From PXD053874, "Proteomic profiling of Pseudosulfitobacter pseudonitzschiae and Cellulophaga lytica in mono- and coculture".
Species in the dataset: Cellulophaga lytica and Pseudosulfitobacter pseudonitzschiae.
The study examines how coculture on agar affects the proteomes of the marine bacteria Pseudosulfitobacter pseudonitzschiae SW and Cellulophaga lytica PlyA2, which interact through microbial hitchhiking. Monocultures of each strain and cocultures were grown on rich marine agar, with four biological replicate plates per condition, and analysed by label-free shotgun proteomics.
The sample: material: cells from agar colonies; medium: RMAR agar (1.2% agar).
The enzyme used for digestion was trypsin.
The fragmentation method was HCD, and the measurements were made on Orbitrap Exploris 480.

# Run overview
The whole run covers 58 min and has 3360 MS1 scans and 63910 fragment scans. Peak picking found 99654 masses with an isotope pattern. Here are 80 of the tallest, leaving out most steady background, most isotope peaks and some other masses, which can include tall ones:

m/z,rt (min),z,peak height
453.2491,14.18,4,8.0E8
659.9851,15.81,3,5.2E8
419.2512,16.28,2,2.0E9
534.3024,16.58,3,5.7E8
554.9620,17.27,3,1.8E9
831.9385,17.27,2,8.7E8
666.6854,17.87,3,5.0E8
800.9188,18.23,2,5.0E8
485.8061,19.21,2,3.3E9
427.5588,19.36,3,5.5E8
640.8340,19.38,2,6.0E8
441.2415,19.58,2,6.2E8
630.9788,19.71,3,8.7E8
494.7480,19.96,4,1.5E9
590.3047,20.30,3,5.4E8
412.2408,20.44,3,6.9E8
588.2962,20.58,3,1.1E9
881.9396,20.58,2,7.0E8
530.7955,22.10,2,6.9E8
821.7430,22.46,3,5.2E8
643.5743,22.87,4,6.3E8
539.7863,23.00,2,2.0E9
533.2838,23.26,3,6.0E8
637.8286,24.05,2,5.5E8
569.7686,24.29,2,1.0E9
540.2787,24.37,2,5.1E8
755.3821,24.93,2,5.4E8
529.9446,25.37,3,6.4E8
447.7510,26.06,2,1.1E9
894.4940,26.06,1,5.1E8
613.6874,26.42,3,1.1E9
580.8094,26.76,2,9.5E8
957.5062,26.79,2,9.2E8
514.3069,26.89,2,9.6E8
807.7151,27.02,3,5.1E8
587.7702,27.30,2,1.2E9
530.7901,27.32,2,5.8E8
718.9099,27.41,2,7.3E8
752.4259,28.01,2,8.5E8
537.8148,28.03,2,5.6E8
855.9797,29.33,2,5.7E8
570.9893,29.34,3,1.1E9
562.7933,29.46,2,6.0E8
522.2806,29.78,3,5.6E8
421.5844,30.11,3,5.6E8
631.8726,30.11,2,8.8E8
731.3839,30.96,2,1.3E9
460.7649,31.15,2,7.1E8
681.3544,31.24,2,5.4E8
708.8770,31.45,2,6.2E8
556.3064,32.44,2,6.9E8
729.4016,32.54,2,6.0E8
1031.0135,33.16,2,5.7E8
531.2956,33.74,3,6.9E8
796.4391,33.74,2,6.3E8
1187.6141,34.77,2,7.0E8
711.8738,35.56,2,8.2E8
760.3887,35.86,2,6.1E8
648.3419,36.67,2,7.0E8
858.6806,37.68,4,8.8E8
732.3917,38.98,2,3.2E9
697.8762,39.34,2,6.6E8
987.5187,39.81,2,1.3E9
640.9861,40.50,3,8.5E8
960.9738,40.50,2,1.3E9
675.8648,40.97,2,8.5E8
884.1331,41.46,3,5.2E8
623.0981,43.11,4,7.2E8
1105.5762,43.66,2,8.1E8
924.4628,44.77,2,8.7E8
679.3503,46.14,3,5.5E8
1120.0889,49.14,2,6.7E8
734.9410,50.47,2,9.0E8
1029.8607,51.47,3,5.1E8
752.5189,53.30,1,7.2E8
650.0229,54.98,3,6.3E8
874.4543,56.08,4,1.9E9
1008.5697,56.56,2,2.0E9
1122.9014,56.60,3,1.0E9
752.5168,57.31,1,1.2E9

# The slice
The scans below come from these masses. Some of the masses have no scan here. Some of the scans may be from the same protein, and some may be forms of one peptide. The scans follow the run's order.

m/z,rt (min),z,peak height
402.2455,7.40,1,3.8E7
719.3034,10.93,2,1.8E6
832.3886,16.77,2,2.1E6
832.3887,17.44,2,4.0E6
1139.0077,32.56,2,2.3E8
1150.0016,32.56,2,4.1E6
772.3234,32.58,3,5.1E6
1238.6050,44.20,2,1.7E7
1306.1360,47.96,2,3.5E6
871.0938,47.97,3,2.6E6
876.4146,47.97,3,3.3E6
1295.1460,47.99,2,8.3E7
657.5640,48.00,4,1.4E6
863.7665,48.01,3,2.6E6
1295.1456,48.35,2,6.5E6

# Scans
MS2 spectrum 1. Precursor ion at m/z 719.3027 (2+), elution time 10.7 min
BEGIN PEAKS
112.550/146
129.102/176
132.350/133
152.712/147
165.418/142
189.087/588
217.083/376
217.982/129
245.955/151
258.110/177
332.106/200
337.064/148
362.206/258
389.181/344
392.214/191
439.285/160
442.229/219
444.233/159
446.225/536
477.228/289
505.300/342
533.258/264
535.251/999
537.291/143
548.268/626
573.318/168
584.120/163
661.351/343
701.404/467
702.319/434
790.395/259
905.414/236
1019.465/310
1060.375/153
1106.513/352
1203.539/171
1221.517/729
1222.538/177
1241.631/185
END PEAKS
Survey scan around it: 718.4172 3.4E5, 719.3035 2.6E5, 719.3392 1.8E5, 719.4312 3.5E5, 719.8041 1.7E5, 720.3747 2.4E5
Peptide: SEDSNDELADNTK
Confidence in the match: 0.99
Source protein: Copper-binding protein MbnP-like domain-containing protein (Celly_0910, F0RDJ4)
Peak annotations:
BEGIN PEAKS
112.550/146 "n/a"
129.102/176 "y1-H2O"
132.350/133 "n/a"
152.712/147 "n/a"
165.418/142 "n/a"
189.087/588 "a2"
217.083/376 "b2"
217.982/129 "n/a"
245.955/151 "n/a"
258.110/177 "n/a"
332.106/200 "b3"
337.064/148 "n/a"
362.206/258 "y3"
389.181/344 "n/a"
392.214/191 "n/a"
439.285/160 "n/a"
442.229/219 "n/a"
444.233/159 "n/a"
446.225/536 "n/a"
477.228/289 "y4"
505.300/342 "n/a"
533.258/264 "n/a"
535.251/999 "n/a"
537.291/143 "n/a"
548.268/626 "y5"
573.318/168 "n/a"
584.120/163 "n/a"
661.351/343 "y6"
701.404/467 "n/a"
702.319/434 "n/a"
790.395/259 "y7"
905.414/236 "y8"
1019.465/310 "y9"
1060.375/153 "n/a"
1106.513/352 "y10"
1203.539/171 "n/a"
1221.517/729 "y11"
1222.538/177 "n/a"
1241.631/185 "n/a"
END PEAKS

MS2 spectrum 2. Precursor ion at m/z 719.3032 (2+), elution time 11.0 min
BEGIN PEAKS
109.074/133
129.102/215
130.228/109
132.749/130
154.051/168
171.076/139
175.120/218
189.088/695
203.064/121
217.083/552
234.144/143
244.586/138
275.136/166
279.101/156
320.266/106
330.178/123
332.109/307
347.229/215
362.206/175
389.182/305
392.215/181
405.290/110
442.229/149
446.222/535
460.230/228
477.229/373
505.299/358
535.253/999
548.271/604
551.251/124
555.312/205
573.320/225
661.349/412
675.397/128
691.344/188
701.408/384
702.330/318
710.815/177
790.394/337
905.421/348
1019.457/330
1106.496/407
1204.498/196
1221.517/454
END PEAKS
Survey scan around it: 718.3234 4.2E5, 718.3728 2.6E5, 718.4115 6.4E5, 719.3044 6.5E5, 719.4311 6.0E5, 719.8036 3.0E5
The same precursor as scan 1 and at about the same time. Recurring here: scan 1's y4, y5, y6, y7, y8, y9, y10 and y11.
Peptide: SEDSNDELADNTK
Confidence in the match: 0.99
Source protein: Copper-binding protein MbnP-like domain-containing protein (Celly_0910, F0RDJ4)
Peak annotations:
BEGIN PEAKS
109.074/133 "n/a"
129.102/215 "y1-H2O"
130.228/109 "n/a"
132.749/130 "n/a"
154.051/168 "n/a"
171.076/139 "n/a"
175.120/218 "n/a"
189.088/695 "a2"
203.064/121 "n/a"
217.083/552 "b2"
234.144/143 "n/a"
244.586/138 "n/a"
275.136/166 "n/a"
279.101/156 "n/a"
320.266/106 "n/a"
330.178/123 "n/a"
332.109/307 "b3"
347.229/215 "n/a"
362.206/175 "y3"
389.182/305 "n/a"
392.215/181 "n/a"
405.290/110 "n/a"
442.229/149 "n/a"
446.222/535 "n/a"
460.230/228 "n/a"
477.229/373 "y4"
505.299/358 "n/a"
535.253/999 "n/a"
548.271/604 "y5"
551.251/124 "n/a"
555.312/205 "n/a"
573.320/225 "n/a"
661.349/412 "y6"
675.397/128 "n/a"
691.344/188 "n/a"
701.408/384 "n/a"
702.330/318 "n/a"
710.815/177 "n/a"
790.394/337 "y7"
905.421/348 "y8"
1019.457/330 "y9"
1106.496/407 "y10"
1204.498/196 "y11-NH3"
1221.517/454 "y11"
END PEAKS

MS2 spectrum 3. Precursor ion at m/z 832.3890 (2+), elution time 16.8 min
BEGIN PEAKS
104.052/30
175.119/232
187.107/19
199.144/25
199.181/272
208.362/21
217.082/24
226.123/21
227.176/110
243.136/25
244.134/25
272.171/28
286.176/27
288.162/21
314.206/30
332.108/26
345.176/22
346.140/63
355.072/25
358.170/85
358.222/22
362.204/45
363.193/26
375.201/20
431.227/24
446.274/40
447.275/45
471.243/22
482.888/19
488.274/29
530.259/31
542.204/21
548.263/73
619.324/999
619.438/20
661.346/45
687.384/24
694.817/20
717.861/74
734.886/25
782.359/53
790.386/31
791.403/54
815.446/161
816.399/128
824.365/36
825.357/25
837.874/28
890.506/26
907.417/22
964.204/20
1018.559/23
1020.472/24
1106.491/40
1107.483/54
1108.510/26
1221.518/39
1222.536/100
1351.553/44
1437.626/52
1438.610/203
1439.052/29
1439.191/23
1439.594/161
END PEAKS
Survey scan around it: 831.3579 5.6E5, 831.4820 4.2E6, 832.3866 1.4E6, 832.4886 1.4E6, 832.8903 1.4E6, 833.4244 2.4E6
Against scan 2, the neutral mass is about 226.17 Da heavier. The peaks in common include scan 2's y3, y5, y6, y7, y10 and y11.
Peptide: IISEDSNDELADNTK
Confidence in the match: 0.99
Source protein: Copper-binding protein MbnP-like domain-containing protein (Celly_0910, F0RDJ4)
Peak annotations:
BEGIN PEAKS
104.052/30 "n/a"
175.119/232 "n/a"
187.107/19 "n/a"
199.144/25 "n/a"
199.181/272 "a2"
208.362/21 "n/a"
217.082/24 "n/a"
226.123/21 "n/a"
227.176/110 "b2"
243.136/25 "n/a"
244.134/25 "n/a"
272.171/28 "n/a"
286.176/27 "n/a"
288.162/21 "n/a"
314.206/30 "b3"
332.108/26 "n/a"
345.176/22 "y3-NH3"
346.140/63 "n/a"
355.072/25 "n/a"
358.170/85 "n/a"
358.222/22 "n/a"
362.204/45 "y3"
363.193/26 "n/a"
375.201/20 "n/a"
431.227/24 "n/a"
446.274/40 "n/a"
447.275/45 "n/a"
471.243/22 "n/a"
482.888/19 "n/a"
488.274/29 "n/a"
530.259/31 "y5-H2O"
542.204/21 "n/a"
548.263/73 "y5"
619.324/999 "n/a"
619.438/20 "n/a"
661.346/45 "y6"
687.384/24 "n/a"
694.817/20 "n/a"
717.861/74 "n/a"
734.886/25 "n/a"
782.359/53 "n/a"
790.386/31 "y7"
791.403/54 "n/a"
815.446/161 "n/a"
816.399/128 "n/a"
824.365/36 "n/a"
825.357/25 "n/a"
837.874/28 "n/a"
890.506/26 "n/a"
907.417/22 "n/a"
964.204/20 "n/a"
1018.559/23 "n/a"
1020.472/24 "n/a"
1106.491/40 "y10"
1107.483/54 "n/a"
1108.510/26 "n/a"
1221.518/39 "y11"
1222.536/100 "n/a"
1351.553/44 "n/a"
1437.626/52 "y13"
1438.610/203 "n/a"
1439.052/29 "n/a"
1439.191/23 "n/a"
1439.594/161 "n/a"
END PEAKS

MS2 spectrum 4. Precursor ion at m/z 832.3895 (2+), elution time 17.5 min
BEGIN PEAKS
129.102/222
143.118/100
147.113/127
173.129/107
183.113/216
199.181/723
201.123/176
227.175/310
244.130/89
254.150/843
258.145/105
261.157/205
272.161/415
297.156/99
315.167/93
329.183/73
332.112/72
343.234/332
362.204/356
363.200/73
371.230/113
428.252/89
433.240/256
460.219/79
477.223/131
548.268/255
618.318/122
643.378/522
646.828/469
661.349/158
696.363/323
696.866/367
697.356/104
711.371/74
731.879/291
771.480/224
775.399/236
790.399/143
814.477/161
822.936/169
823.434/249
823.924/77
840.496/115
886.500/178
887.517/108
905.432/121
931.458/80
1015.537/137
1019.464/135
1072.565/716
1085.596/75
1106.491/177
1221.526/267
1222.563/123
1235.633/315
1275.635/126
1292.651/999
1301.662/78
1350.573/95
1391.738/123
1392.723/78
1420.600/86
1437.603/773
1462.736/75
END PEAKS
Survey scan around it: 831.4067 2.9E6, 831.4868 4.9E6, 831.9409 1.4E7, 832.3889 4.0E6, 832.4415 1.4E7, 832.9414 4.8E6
The same precursor as scan 3. Shared peaks include that scan's b2, y3, y5, y6, y7, y10, y11 and y13.
Peptide: IISEDSNDELADNTK
Confidence in the match: 0.95
Source protein: Copper-binding protein MbnP-like domain-containing protein (Celly_0910, F0RDJ4)
Peak annotations:
BEGIN PEAKS
129.102/222 "y1-H2O"
143.118/100 "n/a"
147.113/127 "y1"
173.129/107 "n/a"
183.113/216 "n/a"
199.181/723 "a2"
201.123/176 "n/a"
227.175/310 "b2"
244.130/89 "n/a"
254.150/843 "n/a"
258.145/105 "n/a"
261.157/205 "n/a"
272.161/415 "n/a"
297.156/99 "n/a"
315.167/93 "n/a"
329.183/73 "n/a"
332.112/72 "n/a"
343.234/332 "n/a"
362.204/356 "y3"
363.200/73 "n/a"
371.230/113 "n/a"
428.252/89 "n/a"
433.240/256 "n/a"
460.219/79 "n/a"
477.223/131 "y4"
548.268/255 "y5"
618.318/122 "n/a"
643.378/522 "n/a"
646.828/469 "n/a"
661.349/158 "y6"
696.363/323 "n/a"
696.866/367 "n/a"
697.356/104 "n/a"
711.371/74 "n/a"
731.879/291 "n/a"
771.480/224 "n/a"
775.399/236 "n/a"
790.399/143 "y7"
814.477/161 "n/a"
822.936/169 "n/a"
823.434/249 "n/a"
823.924/77 "n/a"
840.496/115 "n/a"
886.500/178 "n/a"
887.517/108 "n/a"
905.432/121 "y8"
931.458/80 "n/a"
1015.537/137 "n/a"
1019.464/135 "y9"
1072.565/716 "n/a"
1085.596/75 "n/a"
1106.491/177 "y10"
1221.526/267 "y11"
1222.563/123 "n/a"
1235.633/315 "n/a"
1275.635/126 "n/a"
1292.651/999 "n/a"
1301.662/78 "n/a"
1350.573/95 "y12"
1391.738/123 "n/a"
1392.723/78 "n/a"
1420.600/86 "n/a"
1437.603/773 "y13"
1462.736/75 "n/a"
END PEAKS

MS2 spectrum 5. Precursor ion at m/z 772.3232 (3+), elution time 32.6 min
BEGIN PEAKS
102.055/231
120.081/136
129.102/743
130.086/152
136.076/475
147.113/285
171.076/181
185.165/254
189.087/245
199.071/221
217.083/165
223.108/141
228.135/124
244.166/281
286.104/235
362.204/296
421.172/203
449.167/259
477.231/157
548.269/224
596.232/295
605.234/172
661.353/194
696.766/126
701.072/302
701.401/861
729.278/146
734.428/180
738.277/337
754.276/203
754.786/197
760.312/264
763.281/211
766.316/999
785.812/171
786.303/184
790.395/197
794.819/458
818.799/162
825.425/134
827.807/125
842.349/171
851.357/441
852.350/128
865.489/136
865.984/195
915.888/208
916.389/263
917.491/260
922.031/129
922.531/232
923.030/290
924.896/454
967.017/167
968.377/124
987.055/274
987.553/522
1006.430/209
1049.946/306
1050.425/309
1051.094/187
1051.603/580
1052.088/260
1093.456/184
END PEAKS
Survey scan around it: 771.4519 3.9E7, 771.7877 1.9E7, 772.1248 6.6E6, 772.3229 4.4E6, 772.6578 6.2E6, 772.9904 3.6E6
Against scan 4, this peptide measures about 651.18 Da heavier. Shared peaks include that scan's y1, y3, y4, y5, y6 and y7.
Peptide: ESSYFIISEDSNDELADNTK + a calcium ion in place of two protons (+37.947 Da) (site open)
Confidence in the match: 0.90
Source protein: Copper-binding protein MbnP-like domain-containing protein (Celly_0910, F0RDJ4)
Peak annotations:
BEGIN PEAKS
102.055/231 "a1"
120.081/136 "immonium F"
129.102/743 "y1-H2O"
130.086/152 "y1-NH3"
136.076/475 "immonium Y"
147.113/285 "y1"
171.076/181 "n/a"
185.165/254 "n/a"
189.087/245 "a2"
199.071/221 "b2-H2O"
217.083/165 "b2"
223.108/141 "n/a"
228.135/124 "n/a"
244.166/281 "n/a"
286.104/235 "b3-H2O"
362.204/296 "y3"
421.172/203 "n/a"
449.167/259 "b4-H2O"
477.231/157 "y4"
548.269/224 "y5"
596.232/295 "b5-H2O"
605.234/172 "n/a"
661.353/194 "y6"
696.766/126 "n/a"
701.072/302 "n/a"
701.401/861 "n/a"
729.278/146 "y13-H2O^2"
734.428/180 "n/a"
738.277/337 "y13^2"
754.276/203 "n/a"
754.786/197 "n/a"
760.312/264 "n/a"
763.281/211 "n/a"
766.316/999 "parent-H2O^3"
785.812/171 "y14-H2O^2"
786.303/184 "y14-NH3^2"
790.395/197 "y7"
794.819/458 "y14^2"
818.799/162 "n/a"
825.425/134 "n/a"
827.807/125 "n/a"
842.349/171 "y15-H2O^2"
851.357/441 "y15^2"
852.350/128 "n/a"
865.489/136 "n/a"
865.984/195 "n/a"
915.888/208 "y16-H2O^2"
916.389/263 "y16-NH3^2"
917.491/260 "n/a"
922.031/129 "n/a"
922.531/232 "n/a"
923.030/290 "n/a"
924.896/454 "y16^2"
967.017/167 "n/a"
968.377/124 "n/a"
987.055/274 "n/a"
987.553/522 "n/a"
1006.430/209 "y17^2"
1049.946/306 "y18^2"
1050.425/309 "n/a"
1051.094/187 "n/a"
1051.603/580 "n/a"
1052.088/260 "n/a"
1093.456/184 "y19^2"
END PEAKS

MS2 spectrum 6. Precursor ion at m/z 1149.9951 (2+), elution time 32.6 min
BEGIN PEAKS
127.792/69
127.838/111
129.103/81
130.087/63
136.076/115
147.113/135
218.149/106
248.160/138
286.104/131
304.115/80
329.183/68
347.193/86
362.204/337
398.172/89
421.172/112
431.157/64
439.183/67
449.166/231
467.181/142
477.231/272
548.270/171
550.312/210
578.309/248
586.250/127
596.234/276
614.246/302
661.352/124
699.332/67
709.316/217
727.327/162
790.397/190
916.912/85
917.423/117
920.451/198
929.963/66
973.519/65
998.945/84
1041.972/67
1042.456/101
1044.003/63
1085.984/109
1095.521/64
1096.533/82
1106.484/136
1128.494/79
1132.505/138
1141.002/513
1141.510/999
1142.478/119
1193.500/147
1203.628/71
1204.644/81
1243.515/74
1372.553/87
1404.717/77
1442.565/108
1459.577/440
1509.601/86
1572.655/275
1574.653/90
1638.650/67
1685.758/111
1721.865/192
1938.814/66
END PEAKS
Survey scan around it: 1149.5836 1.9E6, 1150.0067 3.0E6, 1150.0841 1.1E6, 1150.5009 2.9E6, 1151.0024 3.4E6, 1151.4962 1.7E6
Compared with scan 5, this peptide measures about 15.97 Da lighter. Shared peaks include scan 5's y1, y3, y4, y5, y6 and y7. Moved by the same mass, divided by the ion's charge: that scan's y16^2 to 916.912, y18^2 to 1041.972.
Peptide: ESSYFIISEDSNDELADNTK plus a sodium ion in place of a proton (+21.982 Da), site not determined
Confidence in the match: 0.90
Source protein: Copper-binding protein MbnP-like domain-containing protein (Celly_0910, F0RDJ4)
Peak annotations:
BEGIN PEAKS
127.792/69 "n/a"
127.838/111 "n/a"
129.103/81 "y1-H2O"
130.087/63 "y1-NH3"
136.076/115 "immonium Y"
147.113/135 "y1"
218.149/106 "n/a"
248.160/138 "y2"
286.104/131 "b3-H2O"
304.115/80 "b3"
329.183/68 "n/a"
347.193/86 "n/a"
362.204/337 "y3"
398.172/89 "internal SYF"
421.172/112 "n/a"
431.157/64 "n/a"
439.183/67 "a4"
449.166/231 "b4-H2O"
467.181/142 "b4"
477.231/272 "y4"
548.270/171 "y5"
550.312/210 "n/a"
578.309/248 "n/a"
586.250/127 "a5"
596.234/276 "b5-H2O"
614.246/302 "b5"
661.352/124 "y6"
699.332/67 "a6"
709.316/217 "b6-H2O"
727.327/162 "b6"
790.397/190 "y7"
916.912/85 "y16^2"
917.423/117 "n/a"
920.451/198 "n/a"
929.963/66 "n/a"
973.519/65 "n/a"
998.945/84 "n/a"
1041.972/67 "y18^2"
1042.456/101 "n/a"
1044.003/63 "n/a"
1085.984/109 "n/a"
1095.521/64 "n/a"
1096.533/82 "n/a"
1106.484/136 "y10"
1128.494/79 "n/a"
1132.505/138 "n/a"
1141.002/513 "parent-H2O^2"
1141.510/999 "parent-H2O^2 isotope"
1142.478/119 "n/a"
1193.500/147 "b10"
1203.628/71 "n/a"
1204.644/81 "n/a"
1243.515/74 "y11"
1372.553/87 "y12"
1404.717/77 "n/a"
1442.565/108 "y13-NH3"
1459.577/440 "y13"
1509.601/86 "b13"
1572.655/275 "y14"
1574.653/90 "n/a"
1638.650/67 "b14"
1685.758/111 "y15"
1721.865/192 "n/a"
1938.814/66 "n/a"
END PEAKS

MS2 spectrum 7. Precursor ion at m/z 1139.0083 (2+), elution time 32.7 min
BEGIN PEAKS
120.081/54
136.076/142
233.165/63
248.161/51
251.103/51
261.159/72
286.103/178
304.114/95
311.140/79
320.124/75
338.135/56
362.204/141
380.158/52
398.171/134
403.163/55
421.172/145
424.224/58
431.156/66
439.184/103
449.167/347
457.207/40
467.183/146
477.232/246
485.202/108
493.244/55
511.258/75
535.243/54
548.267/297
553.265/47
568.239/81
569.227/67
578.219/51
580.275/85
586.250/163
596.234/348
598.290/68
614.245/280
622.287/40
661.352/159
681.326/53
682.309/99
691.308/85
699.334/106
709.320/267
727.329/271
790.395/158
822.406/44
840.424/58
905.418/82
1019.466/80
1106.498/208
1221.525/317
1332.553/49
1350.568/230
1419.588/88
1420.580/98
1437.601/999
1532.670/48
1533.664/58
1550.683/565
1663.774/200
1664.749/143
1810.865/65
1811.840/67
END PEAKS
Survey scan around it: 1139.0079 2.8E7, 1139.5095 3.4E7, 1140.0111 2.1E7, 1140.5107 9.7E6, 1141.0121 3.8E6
Against scan 6, the neutral mass is about 21.97 Da lighter. Shared peaks include scan 6's b6, y2, y3, y4, y5, y6, y7 and y10. Moved by the same mass: scan 6's y11 to 1221.525, y12 to 1350.568, y13 to 1437.601, y14 to 1550.683, y15 to 1663.774.
Peptide: ESSYFIISEDSNDELADNTK
Confidence in the match: 0.99
Source protein: Copper-binding protein MbnP-like domain-containing protein (Celly_0910, F0RDJ4)
Peak annotations:
BEGIN PEAKS
120.081/54 "immonium F"
136.076/142 "immonium Y"
233.165/63 "internal FI-CO"
248.161/51 "y2"
251.103/51 "internal SY"
261.159/72 "internal FI"
286.103/178 "b3-H2O"
304.114/95 "b3"
311.140/79 "internal YF"
320.124/75 "internal SSY-H2O"
338.135/56 "internal SSY"
362.204/141 "y3"
380.158/52 "internal SYF-H2O"
398.171/134 "internal SYF"
403.163/55 "n/a"
421.172/145 "n/a"
424.224/58 "internal YFI"
431.156/66 "n/a"
439.184/103 "a4"
449.167/347 "b4-H2O"
457.207/40 "n/a"
467.183/146 "b4"
477.232/246 "y4"
485.202/108 "internal SSYF"
493.244/55 "n/a"
511.258/75 "internal SYFI"
535.243/54 "n/a"
548.267/297 "y5"
553.265/47 "n/a"
568.239/81 "n/a"
569.227/67 "n/a"
578.219/51 "n/a"
580.275/85 "n/a"
586.250/163 "a5"
596.234/348 "b5-H2O"
598.290/68 "n/a"
614.245/280 "b5"
622.287/40 "n/a"
661.352/159 "y6"
681.326/53 "n/a"
682.309/99 "n/a"
691.308/85 "n/a"
699.334/106 "a6"
709.320/267 "b6-H2O"
727.329/271 "b6"
790.395/158 "y7"
822.406/44 "b7-H2O"
840.424/58 "n/a"
905.418/82 "y8"
1019.466/80 "y9"
1106.498/208 "y10"
1221.525/317 "y11"
1332.553/49 "y12-H2O"
1350.568/230 "y12"
1419.588/88 "y13-H2O"
1420.580/98 "y13-NH3"
1437.601/999 "y13"
1532.670/48 "y14-H2O"
1533.664/58 "y14-NH3"
1550.683/565 "y14"
1663.774/200 "y15"
1664.749/143 "n/a"
1810.865/65 "n/a"
1811.840/67 "n/a"
END PEAKS

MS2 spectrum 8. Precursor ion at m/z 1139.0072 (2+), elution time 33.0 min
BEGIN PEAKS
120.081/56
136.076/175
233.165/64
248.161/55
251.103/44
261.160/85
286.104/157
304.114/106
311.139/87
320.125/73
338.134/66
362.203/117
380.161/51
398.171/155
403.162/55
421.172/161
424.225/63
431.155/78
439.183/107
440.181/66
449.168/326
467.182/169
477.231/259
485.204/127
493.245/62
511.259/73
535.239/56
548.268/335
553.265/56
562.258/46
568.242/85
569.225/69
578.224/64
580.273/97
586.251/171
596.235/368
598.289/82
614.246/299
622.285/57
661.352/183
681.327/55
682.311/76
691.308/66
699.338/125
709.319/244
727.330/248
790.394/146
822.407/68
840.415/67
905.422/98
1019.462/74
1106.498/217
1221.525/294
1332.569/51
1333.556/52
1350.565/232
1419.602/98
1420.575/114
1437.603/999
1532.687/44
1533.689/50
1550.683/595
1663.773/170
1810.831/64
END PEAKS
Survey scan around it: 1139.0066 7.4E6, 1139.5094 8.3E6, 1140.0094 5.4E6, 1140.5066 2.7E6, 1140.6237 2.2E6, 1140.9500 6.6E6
Same precursor as scan 7 and at about the same time. The peaks in common include that scan's y8, y9, y10, y11, y12, y13, y14 and y15.
Peptide: ESSYFIISEDSNDELADNTK
Confidence in the match: 0.99
Source protein: Copper-binding protein MbnP-like domain-containing protein (Celly_0910, F0RDJ4)
Peak annotations:
BEGIN PEAKS
120.081/56 "immonium F"
136.076/175 "immonium Y"
233.165/64 "internal FI-CO"
248.161/55 "y2"
251.103/44 "internal SY"
261.160/85 "internal FI"
286.104/157 "b3-H2O"
304.114/106 "b3"
311.139/87 "internal YF"
320.125/73 "internal SSY-H2O"
338.134/66 "internal SSY"
362.203/117 "y3"
380.161/51 "internal SYF-H2O"
398.171/155 "internal SYF"
403.162/55 "n/a"
421.172/161 "n/a"
424.225/63 "internal YFI"
431.155/78 "n/a"
439.183/107 "a4"
440.181/66 "n/a"
449.168/326 "b4-H2O"
467.182/169 "b4"
477.231/259 "y4"
485.204/127 "internal SSYF"
493.245/62 "n/a"
511.259/73 "internal SYFI"
535.239/56 "n/a"
548.268/335 "y5"
553.265/56 "n/a"
562.258/46 "n/a"
568.242/85 "n/a"
569.225/69 "n/a"
578.224/64 "n/a"
580.273/97 "n/a"
586.251/171 "a5"
596.235/368 "b5-H2O"
598.289/82 "n/a"
614.246/299 "b5"
622.285/57 "n/a"
661.352/183 "y6"
681.327/55 "n/a"
682.311/76 "n/a"
691.308/66 "n/a"
699.338/125 "a6"
709.319/244 "b6-H2O"
727.330/248 "b6"
790.394/146 "y7"
822.407/68 "b7-H2O"
840.415/67 "b7"
905.422/98 "y8"
1019.462/74 "y9"
1106.498/217 "y10"
1221.525/294 "y11"
1332.569/51 "y12-H2O"
1333.556/52 "n/a"
1350.565/232 "y12"
1419.602/98 "y13-H2O"
1420.575/114 "y13-NH3"
1437.603/999 "y13"
1532.687/44 "n/a"
1533.689/50 "n/a"
1550.683/595 "y14"
1663.773/170 "y15"
1810.831/64 "y16"
END PEAKS

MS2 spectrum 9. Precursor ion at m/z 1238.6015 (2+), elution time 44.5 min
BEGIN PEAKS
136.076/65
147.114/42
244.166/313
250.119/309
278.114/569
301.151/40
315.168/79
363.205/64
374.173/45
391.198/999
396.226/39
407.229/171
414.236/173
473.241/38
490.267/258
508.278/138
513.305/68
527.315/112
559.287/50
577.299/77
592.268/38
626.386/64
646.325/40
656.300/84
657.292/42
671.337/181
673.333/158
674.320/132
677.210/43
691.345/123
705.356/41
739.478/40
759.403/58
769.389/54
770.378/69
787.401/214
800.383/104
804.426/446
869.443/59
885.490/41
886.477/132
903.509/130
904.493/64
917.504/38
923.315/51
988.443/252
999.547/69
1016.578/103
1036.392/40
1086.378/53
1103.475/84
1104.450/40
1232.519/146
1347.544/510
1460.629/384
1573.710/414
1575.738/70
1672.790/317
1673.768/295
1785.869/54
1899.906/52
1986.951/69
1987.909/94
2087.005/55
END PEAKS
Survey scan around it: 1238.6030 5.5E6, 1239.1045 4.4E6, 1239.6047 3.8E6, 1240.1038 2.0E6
Peptide: NYIVSNIVLIDEDGMEYTYPK
Confidence in the match: 0.99
Source protein: Copper-binding protein MbnP-like domain-containing protein (Celly_0910, F0RDJ4)
Peak annotations:
BEGIN PEAKS
136.076/65 "immonium Y"
147.114/42 "y1"
244.166/313 "y2"
250.119/309 "a2"
278.114/569 "b2"
301.151/40 "internal VSN"
315.168/79 "internal SNI"
363.205/64 "a3"
374.173/45 "b3-NH3"
391.198/999 "b3"
396.226/39 "n/a"
407.229/171 "y3"
414.236/173 "internal IVSN"
473.241/38 "b4-NH3"
490.267/258 "b4"
508.278/138 "y4"
513.305/68 "n/a"
527.315/112 "n/a"
559.287/50 "b5-H2O"
577.299/77 "b5"
592.268/38 "n/a"
626.386/64 "n/a"
646.325/40 "n/a"
656.300/84 "n/a"
657.292/42 "n/a"
671.337/181 "y5"
673.333/158 "b6-H2O"
674.320/132 "b6-NH3"
677.210/43 "n/a"
691.345/123 "b6"
705.356/41 "n/a"
739.478/40 "n/a"
759.403/58 "n/a"
769.389/54 "n/a"
770.378/69 "n/a"
787.401/214 "b7-NH3"
800.383/104 "y6"
804.426/446 "b7"
869.443/59 "n/a"
885.490/41 "b8-H2O"
886.477/132 "b8-NH3"
903.509/130 "n/a"
904.493/64 "n/a"
917.504/38 "n/a"
923.315/51 "n/a"
988.443/252 "y8"
999.547/69 "b9-NH3"
1016.578/103 "b9"
1036.392/40 "n/a"
1086.378/53 "n/a"
1103.475/84 "y9"
1104.450/40 "n/a"
1232.519/146 "y10"
1347.544/510 "y11"
1460.629/384 "y12"
1573.710/414 "y13"
1575.738/70 "n/a"
1672.790/317 "y14"
1673.768/295 "n/a"
1785.869/54 "y15"
1899.906/52 "y16"
1986.951/69 "y17"
1987.909/94 "n/a"
2087.005/55 "n/a"
END PEAKS

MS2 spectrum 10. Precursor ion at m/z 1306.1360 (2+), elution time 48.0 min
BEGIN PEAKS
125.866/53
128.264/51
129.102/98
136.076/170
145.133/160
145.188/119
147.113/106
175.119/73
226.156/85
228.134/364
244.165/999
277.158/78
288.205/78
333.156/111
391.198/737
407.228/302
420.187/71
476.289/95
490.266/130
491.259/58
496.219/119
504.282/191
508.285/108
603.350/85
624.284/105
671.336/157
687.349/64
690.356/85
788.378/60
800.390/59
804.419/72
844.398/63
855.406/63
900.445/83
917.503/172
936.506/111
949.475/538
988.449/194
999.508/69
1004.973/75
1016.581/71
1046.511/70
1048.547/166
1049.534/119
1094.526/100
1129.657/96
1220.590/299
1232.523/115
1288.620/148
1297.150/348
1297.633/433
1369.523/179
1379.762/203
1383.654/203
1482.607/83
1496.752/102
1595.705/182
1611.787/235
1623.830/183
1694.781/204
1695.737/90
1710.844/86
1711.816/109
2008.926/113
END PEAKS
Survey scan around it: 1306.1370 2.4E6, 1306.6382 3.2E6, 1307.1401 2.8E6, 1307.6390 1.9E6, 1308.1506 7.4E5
Against scan 9, this peptide measures about 135.07 Da heavier. The peaks in common include that scan's y1, y2, y3, y4, y5, y6, y8 and y10. Moved by the same mass: that scan's y11 to 1482.607 (y12 here), y12 to 1595.705 (y13 here).
Peptide: LNYIVSNIVLIDEDGMEYTYPK + a sodium ion in place of a proton (+21.982 Da) (site open)
Confidence in the match: 0.90
Source protein: Copper-binding protein MbnP-like domain-containing protein (Celly_0910, F0RDJ4)
Peak annotations:
BEGIN PEAKS
125.866/53 "n/a"
128.264/51 "n/a"
129.102/98 "y1-H2O"
136.076/170 "immonium Y"
145.133/160 "n/a"
145.188/119 "n/a"
147.113/106 "y1"
175.119/73 "n/a"
226.156/85 "y2-H2O"
228.134/364 "b2"
244.165/999 "y2"
277.158/78 "n/a"
288.205/78 "n/a"
333.156/111 "n/a"
391.198/737 "b3"
407.228/302 "y3"
420.187/71 "n/a"
476.289/95 "a4"
490.266/130 "y4-H2O"
491.259/58 "y4-NH3"
496.219/119 "n/a"
504.282/191 "b4"
508.285/108 "y4"
603.350/85 "b5"
624.284/105 "n/a"
671.336/157 "y5"
687.349/64 "n/a"
690.356/85 "n/a"
788.378/60 "n/a"
800.390/59 "y6"
804.419/72 "b7"
844.398/63 "n/a"
855.406/63 "n/a"
900.445/83 "n/a"
917.503/172 "b8"
936.506/111 "n/a"
949.475/538 "n/a"
988.449/194 "y8"
999.508/69 "n/a"
1004.973/75 "y17^2"
1016.581/71 "b9"
1046.511/70 "n/a"
1048.547/166 "n/a"
1049.534/119 "n/a"
1094.526/100 "n/a"
1129.657/96 "b10"
1220.590/299 "n/a"
1232.523/115 "y10"
1288.620/148 "n/a"
1297.150/348 "parent-H2O^2"
1297.633/433 "parent-NH3^2"
1369.523/179 "y11"
1379.762/203 "b12"
1383.654/203 "n/a"
1482.607/83 "y12"
1496.752/102 "n/a"
1595.705/182 "y13"
1611.787/235 "n/a"
1623.830/183 "b14"
1694.781/204 "y14"
1695.737/90 "n/a"
1710.844/86 "n/a"
1711.816/109 "n/a"
2008.926/113 "y17"
END PEAKS

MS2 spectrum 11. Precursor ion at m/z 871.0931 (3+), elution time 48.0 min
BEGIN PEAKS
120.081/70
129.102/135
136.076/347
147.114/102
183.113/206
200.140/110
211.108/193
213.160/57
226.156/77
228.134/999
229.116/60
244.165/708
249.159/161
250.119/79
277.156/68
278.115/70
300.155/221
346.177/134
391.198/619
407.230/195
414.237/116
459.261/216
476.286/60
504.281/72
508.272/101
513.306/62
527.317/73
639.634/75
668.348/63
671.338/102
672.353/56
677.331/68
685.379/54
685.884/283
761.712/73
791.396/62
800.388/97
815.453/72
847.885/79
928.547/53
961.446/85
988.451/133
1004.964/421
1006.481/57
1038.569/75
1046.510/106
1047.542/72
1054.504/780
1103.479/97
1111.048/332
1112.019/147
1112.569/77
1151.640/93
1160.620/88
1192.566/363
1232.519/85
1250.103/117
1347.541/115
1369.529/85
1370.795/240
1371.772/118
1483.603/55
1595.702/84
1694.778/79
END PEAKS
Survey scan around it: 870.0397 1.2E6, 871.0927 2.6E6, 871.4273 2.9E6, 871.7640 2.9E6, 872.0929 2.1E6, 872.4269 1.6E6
The same neutral mass as scan 10, in a different charge state and at about the same time. Recurring here: scan 10's y5, y6, y8, y10, y11, y13, y14 and y17^2.
Peptide: LNYIVSNIVLIDEDGMEYTYPK with a sodium ion in place of a proton (+21.982 Da); the site is not settled
Confidence in the match: 0.90
Source protein: Copper-binding protein MbnP-like domain-containing protein (Celly_0910, F0RDJ4)
Peak annotations:
BEGIN PEAKS
120.081/70 "n/a"
129.102/135 "y1-H2O"
136.076/347 "immonium Y"
147.114/102 "y1"
183.113/206 "n/a"
200.140/110 "a2"
211.108/193 "b2-NH3"
213.160/57 "internal IV"
226.156/77 "y2-H2O"
228.134/999 "b2"
229.116/60 "n/a"
244.165/708 "y2"
249.159/161 "internal YI-CO"
250.119/79 "internal NY-CO"
277.156/68 "internal YI"
278.115/70 "internal NY"
300.155/221 "n/a"
346.177/134 "n/a"
391.198/619 "b3"
407.230/195 "y3"
414.237/116 "internal IVSN"
459.261/216 "n/a"
476.286/60 "a4"
504.281/72 "b4"
508.272/101 "y4"
513.306/62 "n/a"
527.317/73 "n/a"
639.634/75 "n/a"
668.348/63 "n/a"
671.338/102 "y5"
672.353/56 "n/a"
677.331/68 "n/a"
685.379/54 "n/a"
685.884/283 "n/a"
761.712/73 "n/a"
791.396/62 "n/a"
800.388/97 "y6"
815.453/72 "n/a"
847.885/79 "y14^2"
928.547/53 "n/a"
961.446/85 "y16^2"
988.451/133 "y8"
1004.964/421 "y17^2"
1006.481/57 "n/a"
1038.569/75 "n/a"
1046.510/106 "n/a"
1047.542/72 "n/a"
1054.504/780 "y18^2"
1103.479/97 "y9"
1111.048/332 "y19^2"
1112.019/147 "n/a"
1112.569/77 "n/a"
1151.640/93 "n/a"
1160.620/88 "n/a"
1192.566/363 "y20^2"
1232.519/85 "y10"
1250.103/117 "n/a"
1347.541/115 "n/a"
1369.529/85 "y11"
1370.795/240 "n/a"
1371.772/118 "n/a"
1483.603/55 "n/a"
1595.702/84 "y13"
1694.778/79 "y14"
END PEAKS

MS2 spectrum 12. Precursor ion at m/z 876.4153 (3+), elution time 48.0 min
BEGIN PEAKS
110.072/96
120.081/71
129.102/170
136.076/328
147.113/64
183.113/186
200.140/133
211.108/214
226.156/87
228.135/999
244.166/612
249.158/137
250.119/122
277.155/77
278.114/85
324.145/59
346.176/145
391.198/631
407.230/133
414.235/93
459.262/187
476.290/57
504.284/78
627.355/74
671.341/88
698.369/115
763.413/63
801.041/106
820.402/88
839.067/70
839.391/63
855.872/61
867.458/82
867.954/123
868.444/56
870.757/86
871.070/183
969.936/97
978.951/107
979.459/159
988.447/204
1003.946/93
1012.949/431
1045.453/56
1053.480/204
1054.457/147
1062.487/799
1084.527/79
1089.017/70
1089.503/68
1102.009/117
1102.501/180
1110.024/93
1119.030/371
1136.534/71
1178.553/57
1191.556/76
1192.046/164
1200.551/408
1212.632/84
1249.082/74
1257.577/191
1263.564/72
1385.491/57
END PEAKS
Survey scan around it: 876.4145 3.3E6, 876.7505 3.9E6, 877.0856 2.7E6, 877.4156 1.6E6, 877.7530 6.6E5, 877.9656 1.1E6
Compared with scan 11, this peptide measures about 15.97 Da heavier. Recurring here: scan 11's b2, b3, b4, y1, y2, y3, y5 and y8. Shifted by that mass, divided by the ion's charge: scan 11's y11 to 1385.491, y14^2 to 855.872, y17^2 to 1012.949, y18^2 to 1062.487, y19^2 to 1119.030.
Peptide: LNYIVSNIVLIDEDGMEYTYPK and a calcium ion in place of two protons (+37.947 Da), position not fixed by the fragments
Confidence in the match: 0.90
Source protein: Copper-binding protein MbnP-like domain-containing protein (Celly_0910, F0RDJ4)
Peak annotations:
BEGIN PEAKS
110.072/96 "n/a"
120.081/71 "n/a"
129.102/170 "y1-H2O"
136.076/328 "immonium Y"
147.113/64 "y1"
183.113/186 "n/a"
200.140/133 "a2"
211.108/214 "b2-NH3"
226.156/87 "y2-H2O"
228.135/999 "b2"
244.166/612 "y2"
249.158/137 "internal YI-CO"
250.119/122 "internal NY-CO"
277.155/77 "internal YI"
278.114/85 "internal NY"
324.145/59 "n/a"
346.176/145 "n/a"
391.198/631 "b3"
407.230/133 "y3"
414.235/93 "internal IVSN"
459.262/187 "n/a"
476.290/57 "a4"
504.284/78 "b4"
627.355/74 "n/a"
671.341/88 "y5"
698.369/115 "n/a"
763.413/63 "n/a"
801.041/106 "n/a"
820.402/88 "n/a"
839.067/70 "n/a"
839.391/63 "n/a"
855.872/61 "y14^2"
867.458/82 "n/a"
867.954/123 "n/a"
868.444/56 "n/a"
870.757/86 "n/a"
871.070/183 "n/a"
969.936/97 "n/a"
978.951/107 "n/a"
979.459/159 "n/a"
988.447/204 "y8"
1003.946/93 "y17-H2O^2"
1012.949/431 "y17^2"
1045.453/56 "n/a"
1053.480/204 "y18-H2O^2"
1054.457/147 "n/a"
1062.487/799 "y18^2"
1084.527/79 "n/a"
1089.017/70 "n/a"
1089.503/68 "n/a"
1102.009/117 "n/a"
1102.501/180 "n/a"
1110.024/93 "y19-H2O^2"
1119.030/371 "y19^2"
1136.534/71 "n/a"
1178.553/57 "n/a"
1191.556/76 "y20-H2O^2"
1192.046/164 "y20-NH3^2"
1200.551/408 "y20^2"
1212.632/84 "n/a"
1249.082/74 "n/a"
1257.577/191 "y21^2"
1263.564/72 "n/a"
1385.491/57 "y11"
END PEAKS

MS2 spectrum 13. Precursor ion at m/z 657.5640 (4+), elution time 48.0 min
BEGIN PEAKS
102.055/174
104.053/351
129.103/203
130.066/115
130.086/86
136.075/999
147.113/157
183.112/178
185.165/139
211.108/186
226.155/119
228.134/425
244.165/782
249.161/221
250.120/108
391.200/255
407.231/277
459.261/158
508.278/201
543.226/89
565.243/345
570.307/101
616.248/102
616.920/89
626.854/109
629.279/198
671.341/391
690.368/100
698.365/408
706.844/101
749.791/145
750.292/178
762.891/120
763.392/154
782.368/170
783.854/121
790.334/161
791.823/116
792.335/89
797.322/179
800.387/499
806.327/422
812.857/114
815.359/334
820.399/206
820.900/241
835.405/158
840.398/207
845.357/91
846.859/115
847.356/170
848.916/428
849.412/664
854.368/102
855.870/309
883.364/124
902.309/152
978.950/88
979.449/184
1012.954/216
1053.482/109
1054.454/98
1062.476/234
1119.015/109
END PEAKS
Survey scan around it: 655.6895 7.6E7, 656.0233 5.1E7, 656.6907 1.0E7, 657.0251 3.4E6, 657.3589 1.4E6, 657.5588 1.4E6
Same neutral mass as scan 12, at another charge and at about the same time. A modification may sit on another residue here, which would move the fragments between the two sites. The peaks in common include scan 12's y1, y2, y3, y5, y14^2, y17^2, y18^2 and y19^2.
Peptide: LNYIVSNIVLIDEDGMEYTYPK with a calcium ion in place of two protons (+37.947 Da); the site is not settled
Confidence in the match: 0.90
Source protein: Copper-binding protein MbnP-like domain-containing protein (Celly_0910, F0RDJ4)
Peak annotations:
BEGIN PEAKS
102.055/174 "immonium E"
104.053/351 "immonium M"
129.103/203 "y1-H2O"
130.066/115 "n/a"
130.086/86 "y1-NH3"
136.075/999 "immonium Y"
147.113/157 "y1"
183.112/178 "n/a"
185.165/139 "n/a"
211.108/186 "b2-NH3"
226.155/119 "y2-H2O"
228.134/425 "b2"
244.165/782 "y2"
249.161/221 "n/a"
250.120/108 "n/a"
391.200/255 "b3"
407.231/277 "y3"
459.261/158 "n/a"
508.278/201 "y4"
543.226/89 "y9-H2O^2"
565.243/345 "n/a"
570.307/101 "n/a"
616.248/102 "n/a"
616.920/89 "n/a"
626.854/109 "n/a"
629.279/198 "n/a"
671.341/391 "y5"
690.368/100 "n/a"
698.365/408 "n/a"
706.844/101 "n/a"
749.791/145 "y12^2"
750.292/178 "y12^2 isotope"
762.891/120 "n/a"
763.392/154 "n/a"
782.368/170 "y6-H2O"
783.854/121 "n/a"
790.334/161 "n/a"
791.823/116 "n/a"
792.335/89 "n/a"
797.322/179 "y13-H2O^2"
800.387/499 "y6"
806.327/422 "y13^2"
812.857/114 "n/a"
815.359/334 "n/a"
820.399/206 "n/a"
820.900/241 "n/a"
835.405/158 "n/a"
840.398/207 "n/a"
845.357/91 "n/a"
846.859/115 "y14-H2O^2"
847.356/170 "y14-NH3^2"
848.916/428 "n/a"
849.412/664 "n/a"
854.368/102 "n/a"
855.870/309 "y14^2"
883.364/124 "n/a"
902.309/152 "n/a"
978.950/88 "n/a"
979.449/184 "n/a"
1012.954/216 "y17^2"
1053.482/109 "y18-H2O^2"
1054.454/98 "n/a"
1062.476/234 "y18^2"
1119.015/109 "y19^2"
END PEAKS

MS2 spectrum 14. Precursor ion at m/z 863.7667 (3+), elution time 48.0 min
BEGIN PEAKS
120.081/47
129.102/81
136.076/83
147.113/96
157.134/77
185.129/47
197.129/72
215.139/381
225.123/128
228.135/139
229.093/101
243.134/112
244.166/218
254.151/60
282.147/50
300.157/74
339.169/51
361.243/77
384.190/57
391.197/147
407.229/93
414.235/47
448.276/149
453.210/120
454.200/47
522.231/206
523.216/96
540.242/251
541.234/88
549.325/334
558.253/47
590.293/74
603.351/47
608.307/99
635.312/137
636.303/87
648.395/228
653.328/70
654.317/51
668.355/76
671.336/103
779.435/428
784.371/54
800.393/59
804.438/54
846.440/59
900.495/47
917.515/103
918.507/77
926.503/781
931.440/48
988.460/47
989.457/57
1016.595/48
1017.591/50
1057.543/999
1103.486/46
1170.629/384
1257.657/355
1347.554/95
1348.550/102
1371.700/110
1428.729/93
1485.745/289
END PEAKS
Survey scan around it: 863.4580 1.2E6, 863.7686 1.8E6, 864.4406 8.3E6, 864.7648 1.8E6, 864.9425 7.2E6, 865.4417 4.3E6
Compared with scan 10, this peptide measures about 21.98 Da lighter. The peaks in common include scan 10's b8, b9, y1, y2, y3, y5, y6 and y8. Shifted by that mass: scan 10's y11 to 1347.554.
Peptide: LNYIVSNIVLIDEDGMEYTYPK
Confidence in the match: 0.99
Source protein: Copper-binding protein MbnP-like domain-containing protein (Celly_0910, F0RDJ4)
Peak annotations:
BEGIN PEAKS
120.081/47 "n/a"
129.102/81 "y1-H2O"
136.076/83 "immonium Y"
147.113/96 "y1"
157.134/77 "n/a"
185.129/47 "n/a"
197.129/72 "n/a"
215.139/381 "n/a"
225.123/128 "n/a"
228.135/139 "b2"
229.093/101 "n/a"
243.134/112 "n/a"
244.166/218 "y2"
254.151/60 "n/a"
282.147/50 "n/a"
300.157/74 "n/a"
339.169/51 "n/a"
361.243/77 "n/a"
384.190/57 "n/a"
391.197/147 "b3"
407.229/93 "y3"
414.235/47 "n/a"
448.276/149 "n/a"
453.210/120 "n/a"
454.200/47 "n/a"
522.231/206 "n/a"
523.216/96 "n/a"
540.242/251 "n/a"
541.234/88 "n/a"
549.325/334 "n/a"
558.253/47 "n/a"
590.293/74 "n/a"
603.351/47 "b5"
608.307/99 "n/a"
635.312/137 "n/a"
636.303/87 "n/a"
648.395/228 "n/a"
653.328/70 "y5-H2O"
654.317/51 "y5-NH3"
668.355/76 "n/a"
671.336/103 "y5"
779.435/428 "n/a"
784.371/54 "n/a"
800.393/59 "y6"
804.438/54 "b7"
846.440/59 "n/a"
900.495/47 "b8-NH3"
917.515/103 "b8"
918.507/77 "n/a"
926.503/781 "n/a"
931.440/48 "y7"
988.460/47 "y8"
989.457/57 "y8 isotope"
1016.595/48 "b9"
1017.591/50 "b9 isotope"
1057.543/999 "n/a"
1103.486/46 "y9"
1170.629/384 "n/a"
1257.657/355 "n/a"
1347.554/95 "y11"
1348.550/102 "y11 isotope"
1371.700/110 "n/a"
1428.729/93 "n/a"
1485.745/289 "n/a"
END PEAKS

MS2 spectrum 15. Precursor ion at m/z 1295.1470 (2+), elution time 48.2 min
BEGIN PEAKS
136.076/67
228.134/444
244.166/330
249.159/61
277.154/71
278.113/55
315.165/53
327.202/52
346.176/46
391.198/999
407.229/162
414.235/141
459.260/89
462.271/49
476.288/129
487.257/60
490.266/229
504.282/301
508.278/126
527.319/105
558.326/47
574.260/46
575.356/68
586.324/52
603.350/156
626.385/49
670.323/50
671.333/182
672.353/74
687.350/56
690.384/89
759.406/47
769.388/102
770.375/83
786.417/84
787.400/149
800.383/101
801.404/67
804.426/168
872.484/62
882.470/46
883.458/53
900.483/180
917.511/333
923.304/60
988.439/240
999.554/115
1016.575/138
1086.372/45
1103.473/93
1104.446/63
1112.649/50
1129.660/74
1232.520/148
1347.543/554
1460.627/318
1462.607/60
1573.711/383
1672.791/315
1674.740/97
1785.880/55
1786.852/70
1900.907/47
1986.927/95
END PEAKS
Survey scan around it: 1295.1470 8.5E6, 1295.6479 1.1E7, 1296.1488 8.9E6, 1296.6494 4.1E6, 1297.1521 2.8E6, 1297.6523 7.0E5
The same neutral mass as scan 14, in a different charge state and at about the same time. The peaks in common include scan 14's b8, b9, y2, y3, y6, y8, y9 and y11.
Peptide: LNYIVSNIVLIDEDGMEYTYPK
Confidence in the match: 0.99
Source protein: Copper-binding protein MbnP-like domain-containing protein (Celly_0910, F0RDJ4)
Peak annotations:
BEGIN PEAKS
136.076/67 "immonium Y"
228.134/444 "b2"
244.166/330 "y2"
249.159/61 "internal YI-CO"
277.154/71 "internal YI"
278.113/55 "internal NY"
315.165/53 "internal SNI"
327.202/52 "internal NIV"
346.176/46 "n/a"
391.198/999 "b3"
407.229/162 "y3"
414.235/141 "internal IVSN"
459.260/89 "n/a"
462.271/49 "n/a"
476.288/129 "a4"
487.257/60 "b4-NH3"
490.266/229 "y4-H2O"
504.282/301 "b4"
508.278/126 "y4"
527.319/105 "n/a"
558.326/47 "n/a"
574.260/46 "n/a"
575.356/68 "a5"
586.324/52 "b5-NH3"
603.350/156 "b5"
626.385/49 "n/a"
670.323/50 "n/a"
671.333/182 "n/a"
672.353/74 "n/a"
687.350/56 "n/a"
690.384/89 "b6"
759.406/47 "n/a"
769.388/102 "n/a"
770.375/83 "n/a"
786.417/84 "b7-H2O"
787.400/149 "b7-NH3"
800.383/101 "y6"
801.404/67 "n/a"
804.426/168 "b7"
872.484/62 "n/a"
882.470/46 "n/a"
883.458/53 "n/a"
900.483/180 "b8-NH3"
917.511/333 "b8"
923.304/60 "n/a"
988.439/240 "y8"
999.554/115 "b9-NH3"
1016.575/138 "b9"
1086.372/45 "n/a"
1103.473/93 "y9"
1104.446/63 "n/a"
1112.649/50 "n/a"
1129.660/74 "b10"
1232.520/148 "y10"
1347.543/554 "y11"
1460.627/318 "y12"
1462.607/60 "n/a"
1573.711/383 "y13"
1672.791/315 "y14"
1674.740/97 "n/a"
1785.880/55 "n/a"
1786.852/70 "n/a"
1900.907/47 "n/a"
1986.927/95 "y17"
END PEAKS

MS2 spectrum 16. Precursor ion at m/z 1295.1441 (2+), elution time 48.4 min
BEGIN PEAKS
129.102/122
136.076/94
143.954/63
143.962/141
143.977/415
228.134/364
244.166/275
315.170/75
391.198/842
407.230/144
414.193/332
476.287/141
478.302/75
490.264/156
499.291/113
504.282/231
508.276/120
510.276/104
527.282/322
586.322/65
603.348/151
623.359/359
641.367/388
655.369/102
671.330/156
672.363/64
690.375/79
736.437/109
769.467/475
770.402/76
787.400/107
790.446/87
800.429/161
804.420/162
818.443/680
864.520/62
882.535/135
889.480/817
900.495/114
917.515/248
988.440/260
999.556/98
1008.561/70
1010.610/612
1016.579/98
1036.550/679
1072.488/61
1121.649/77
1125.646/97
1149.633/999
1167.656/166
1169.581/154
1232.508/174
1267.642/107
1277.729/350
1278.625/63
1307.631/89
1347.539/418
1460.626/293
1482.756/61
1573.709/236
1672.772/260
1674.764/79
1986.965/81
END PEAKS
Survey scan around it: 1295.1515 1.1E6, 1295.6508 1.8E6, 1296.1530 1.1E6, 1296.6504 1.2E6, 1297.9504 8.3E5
Same neutral mass as scan 14, in a different charge state and at about the same time. Shared peaks include scan 14's b7, b8, b9, y2, y3, y5, y8 and y11.
Peptide: LNYIVSNIVLIDEDGMEYTYPK
Confidence in the match: 0.99
Source protein: Copper-binding protein MbnP-like domain-containing protein (Celly_0910, F0RDJ4)
Peak annotations:
BEGIN PEAKS
129.102/122 "y1-H2O"
136.076/94 "immonium Y"
143.954/63 "n/a"
143.962/141 "n/a"
143.977/415 "n/a"
228.134/364 "b2"
244.166/275 "y2"
315.170/75 "n/a"
391.198/842 "b3"
407.230/144 "y3"
414.193/332 "n/a"
476.287/141 "a4"
478.302/75 "n/a"
490.264/156 "y4-H2O"
499.291/113 "n/a"
504.282/231 "b4"
508.276/120 "y4"
510.276/104 "n/a"
527.282/322 "n/a"
586.322/65 "b5-NH3"
603.348/151 "b5"
623.359/359 "n/a"
641.367/388 "n/a"
655.369/102 "n/a"
671.330/156 "y5"
672.363/64 "b6-H2O"
690.375/79 "b6"
736.437/109 "n/a"
769.467/475 "n/a"
770.402/76 "n/a"
787.400/107 "b7-NH3"
790.446/87 "n/a"
800.429/161 "n/a"
804.420/162 "b7"
818.443/680 "n/a"
864.520/62 "n/a"
882.535/135 "n/a"
889.480/817 "n/a"
900.495/114 "b8-NH3"
917.515/248 "b8"
988.440/260 "y8"
999.556/98 "b9-NH3"
1008.561/70 "n/a"
1010.610/612 "n/a"
1016.579/98 "b9"
1036.550/679 "n/a"
1072.488/61 "n/a"
1121.649/77 "n/a"
1125.646/97 "n/a"
1149.633/999 "n/a"
1167.656/166 "n/a"
1169.581/154 "n/a"
1232.508/174 "y10"
1267.642/107 "n/a"
1277.729/350 "n/a"
1278.625/63 "n/a"
1307.631/89 "n/a"
1347.539/418 "y11"
1460.626/293 "y12"
1482.756/61 "n/a"
1573.709/236 "y13"
1672.772/260 "y14"
1674.764/79 "n/a"
1986.965/81 "y17"
END PEAKS

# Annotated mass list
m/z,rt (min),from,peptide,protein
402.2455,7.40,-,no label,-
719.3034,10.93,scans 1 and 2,SEDSNDELADNTK,Copper-binding protein MbnP-like domain-containing protein (F0RDJ4)
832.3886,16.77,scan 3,IISEDSNDELADNTK,Copper-binding protein MbnP-like domain-containing protein (F0RDJ4)
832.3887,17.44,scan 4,IISEDSNDELADNTK,Copper-binding protein MbnP-like domain-containing protein (F0RDJ4)
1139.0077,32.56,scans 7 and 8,ESSYFIISEDSNDELADNTK,Copper-binding protein MbnP-like domain-containing protein (F0RDJ4)
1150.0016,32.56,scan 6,ESSYFIISEDSNDELADNTK with a sodium ion in place of a proton (+21.982 Da) (unlocalised),Copper-binding protein MbnP-like domain-containing protein (F0RDJ4)
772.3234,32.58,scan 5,"ESSYFIISEDSNDELADNTK, carrying a calcium ion in place of two protons (+37.947 Da) at an undetermined site",Copper-binding protein MbnP-like domain-containing protein (F0RDJ4)
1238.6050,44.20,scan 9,NYIVSNIVLIDEDGMEYTYPK,Copper-binding protein MbnP-like domain-containing protein (F0RDJ4)
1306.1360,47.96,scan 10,"LNYIVSNIVLIDEDGMEYTYPK plus a sodium ion in place of a proton (+21.982 Da), site not determined",Copper-binding protein MbnP-like domain-containing protein (F0RDJ4)
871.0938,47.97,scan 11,LNYIVSNIVLIDEDGMEYTYPK with a sodium ion in place of a proton (+21.982 Da) (unlocalised),Copper-binding protein MbnP-like domain-containing protein (F0RDJ4)
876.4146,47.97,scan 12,"LNYIVSNIVLIDEDGMEYTYPK, carrying a calcium ion in place of two protons (+37.947 Da) at an undetermined site",Copper-binding protein MbnP-like domain-containing protein (F0RDJ4)
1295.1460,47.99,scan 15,LNYIVSNIVLIDEDGMEYTYPK,Copper-binding protein MbnP-like domain-containing protein (F0RDJ4)
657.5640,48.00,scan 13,LNYIVSNIVLIDEDGMEYTYPK with a calcium ion in place of two protons (+37.947 Da) (unlocalised),Copper-binding protein MbnP-like domain-containing protein (F0RDJ4)
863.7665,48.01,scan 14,LNYIVSNIVLIDEDGMEYTYPK,Copper-binding protein MbnP-like domain-containing protein (F0RDJ4)
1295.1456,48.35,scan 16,LNYIVSNIVLIDEDGMEYTYPK,Copper-binding protein MbnP-like domain-containing protein (F0RDJ4)

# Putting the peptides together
- Scans 1, 2, 3, 4, 5, 6, 7, 8, 9, 10, 11, 12, 13, 14, 15 and 16: 5 peptides of Copper-binding protein MbnP-like domain-containing protein (Celly_0910, F0RDJ4). These scans cover residues 70-111 of its 276 residues.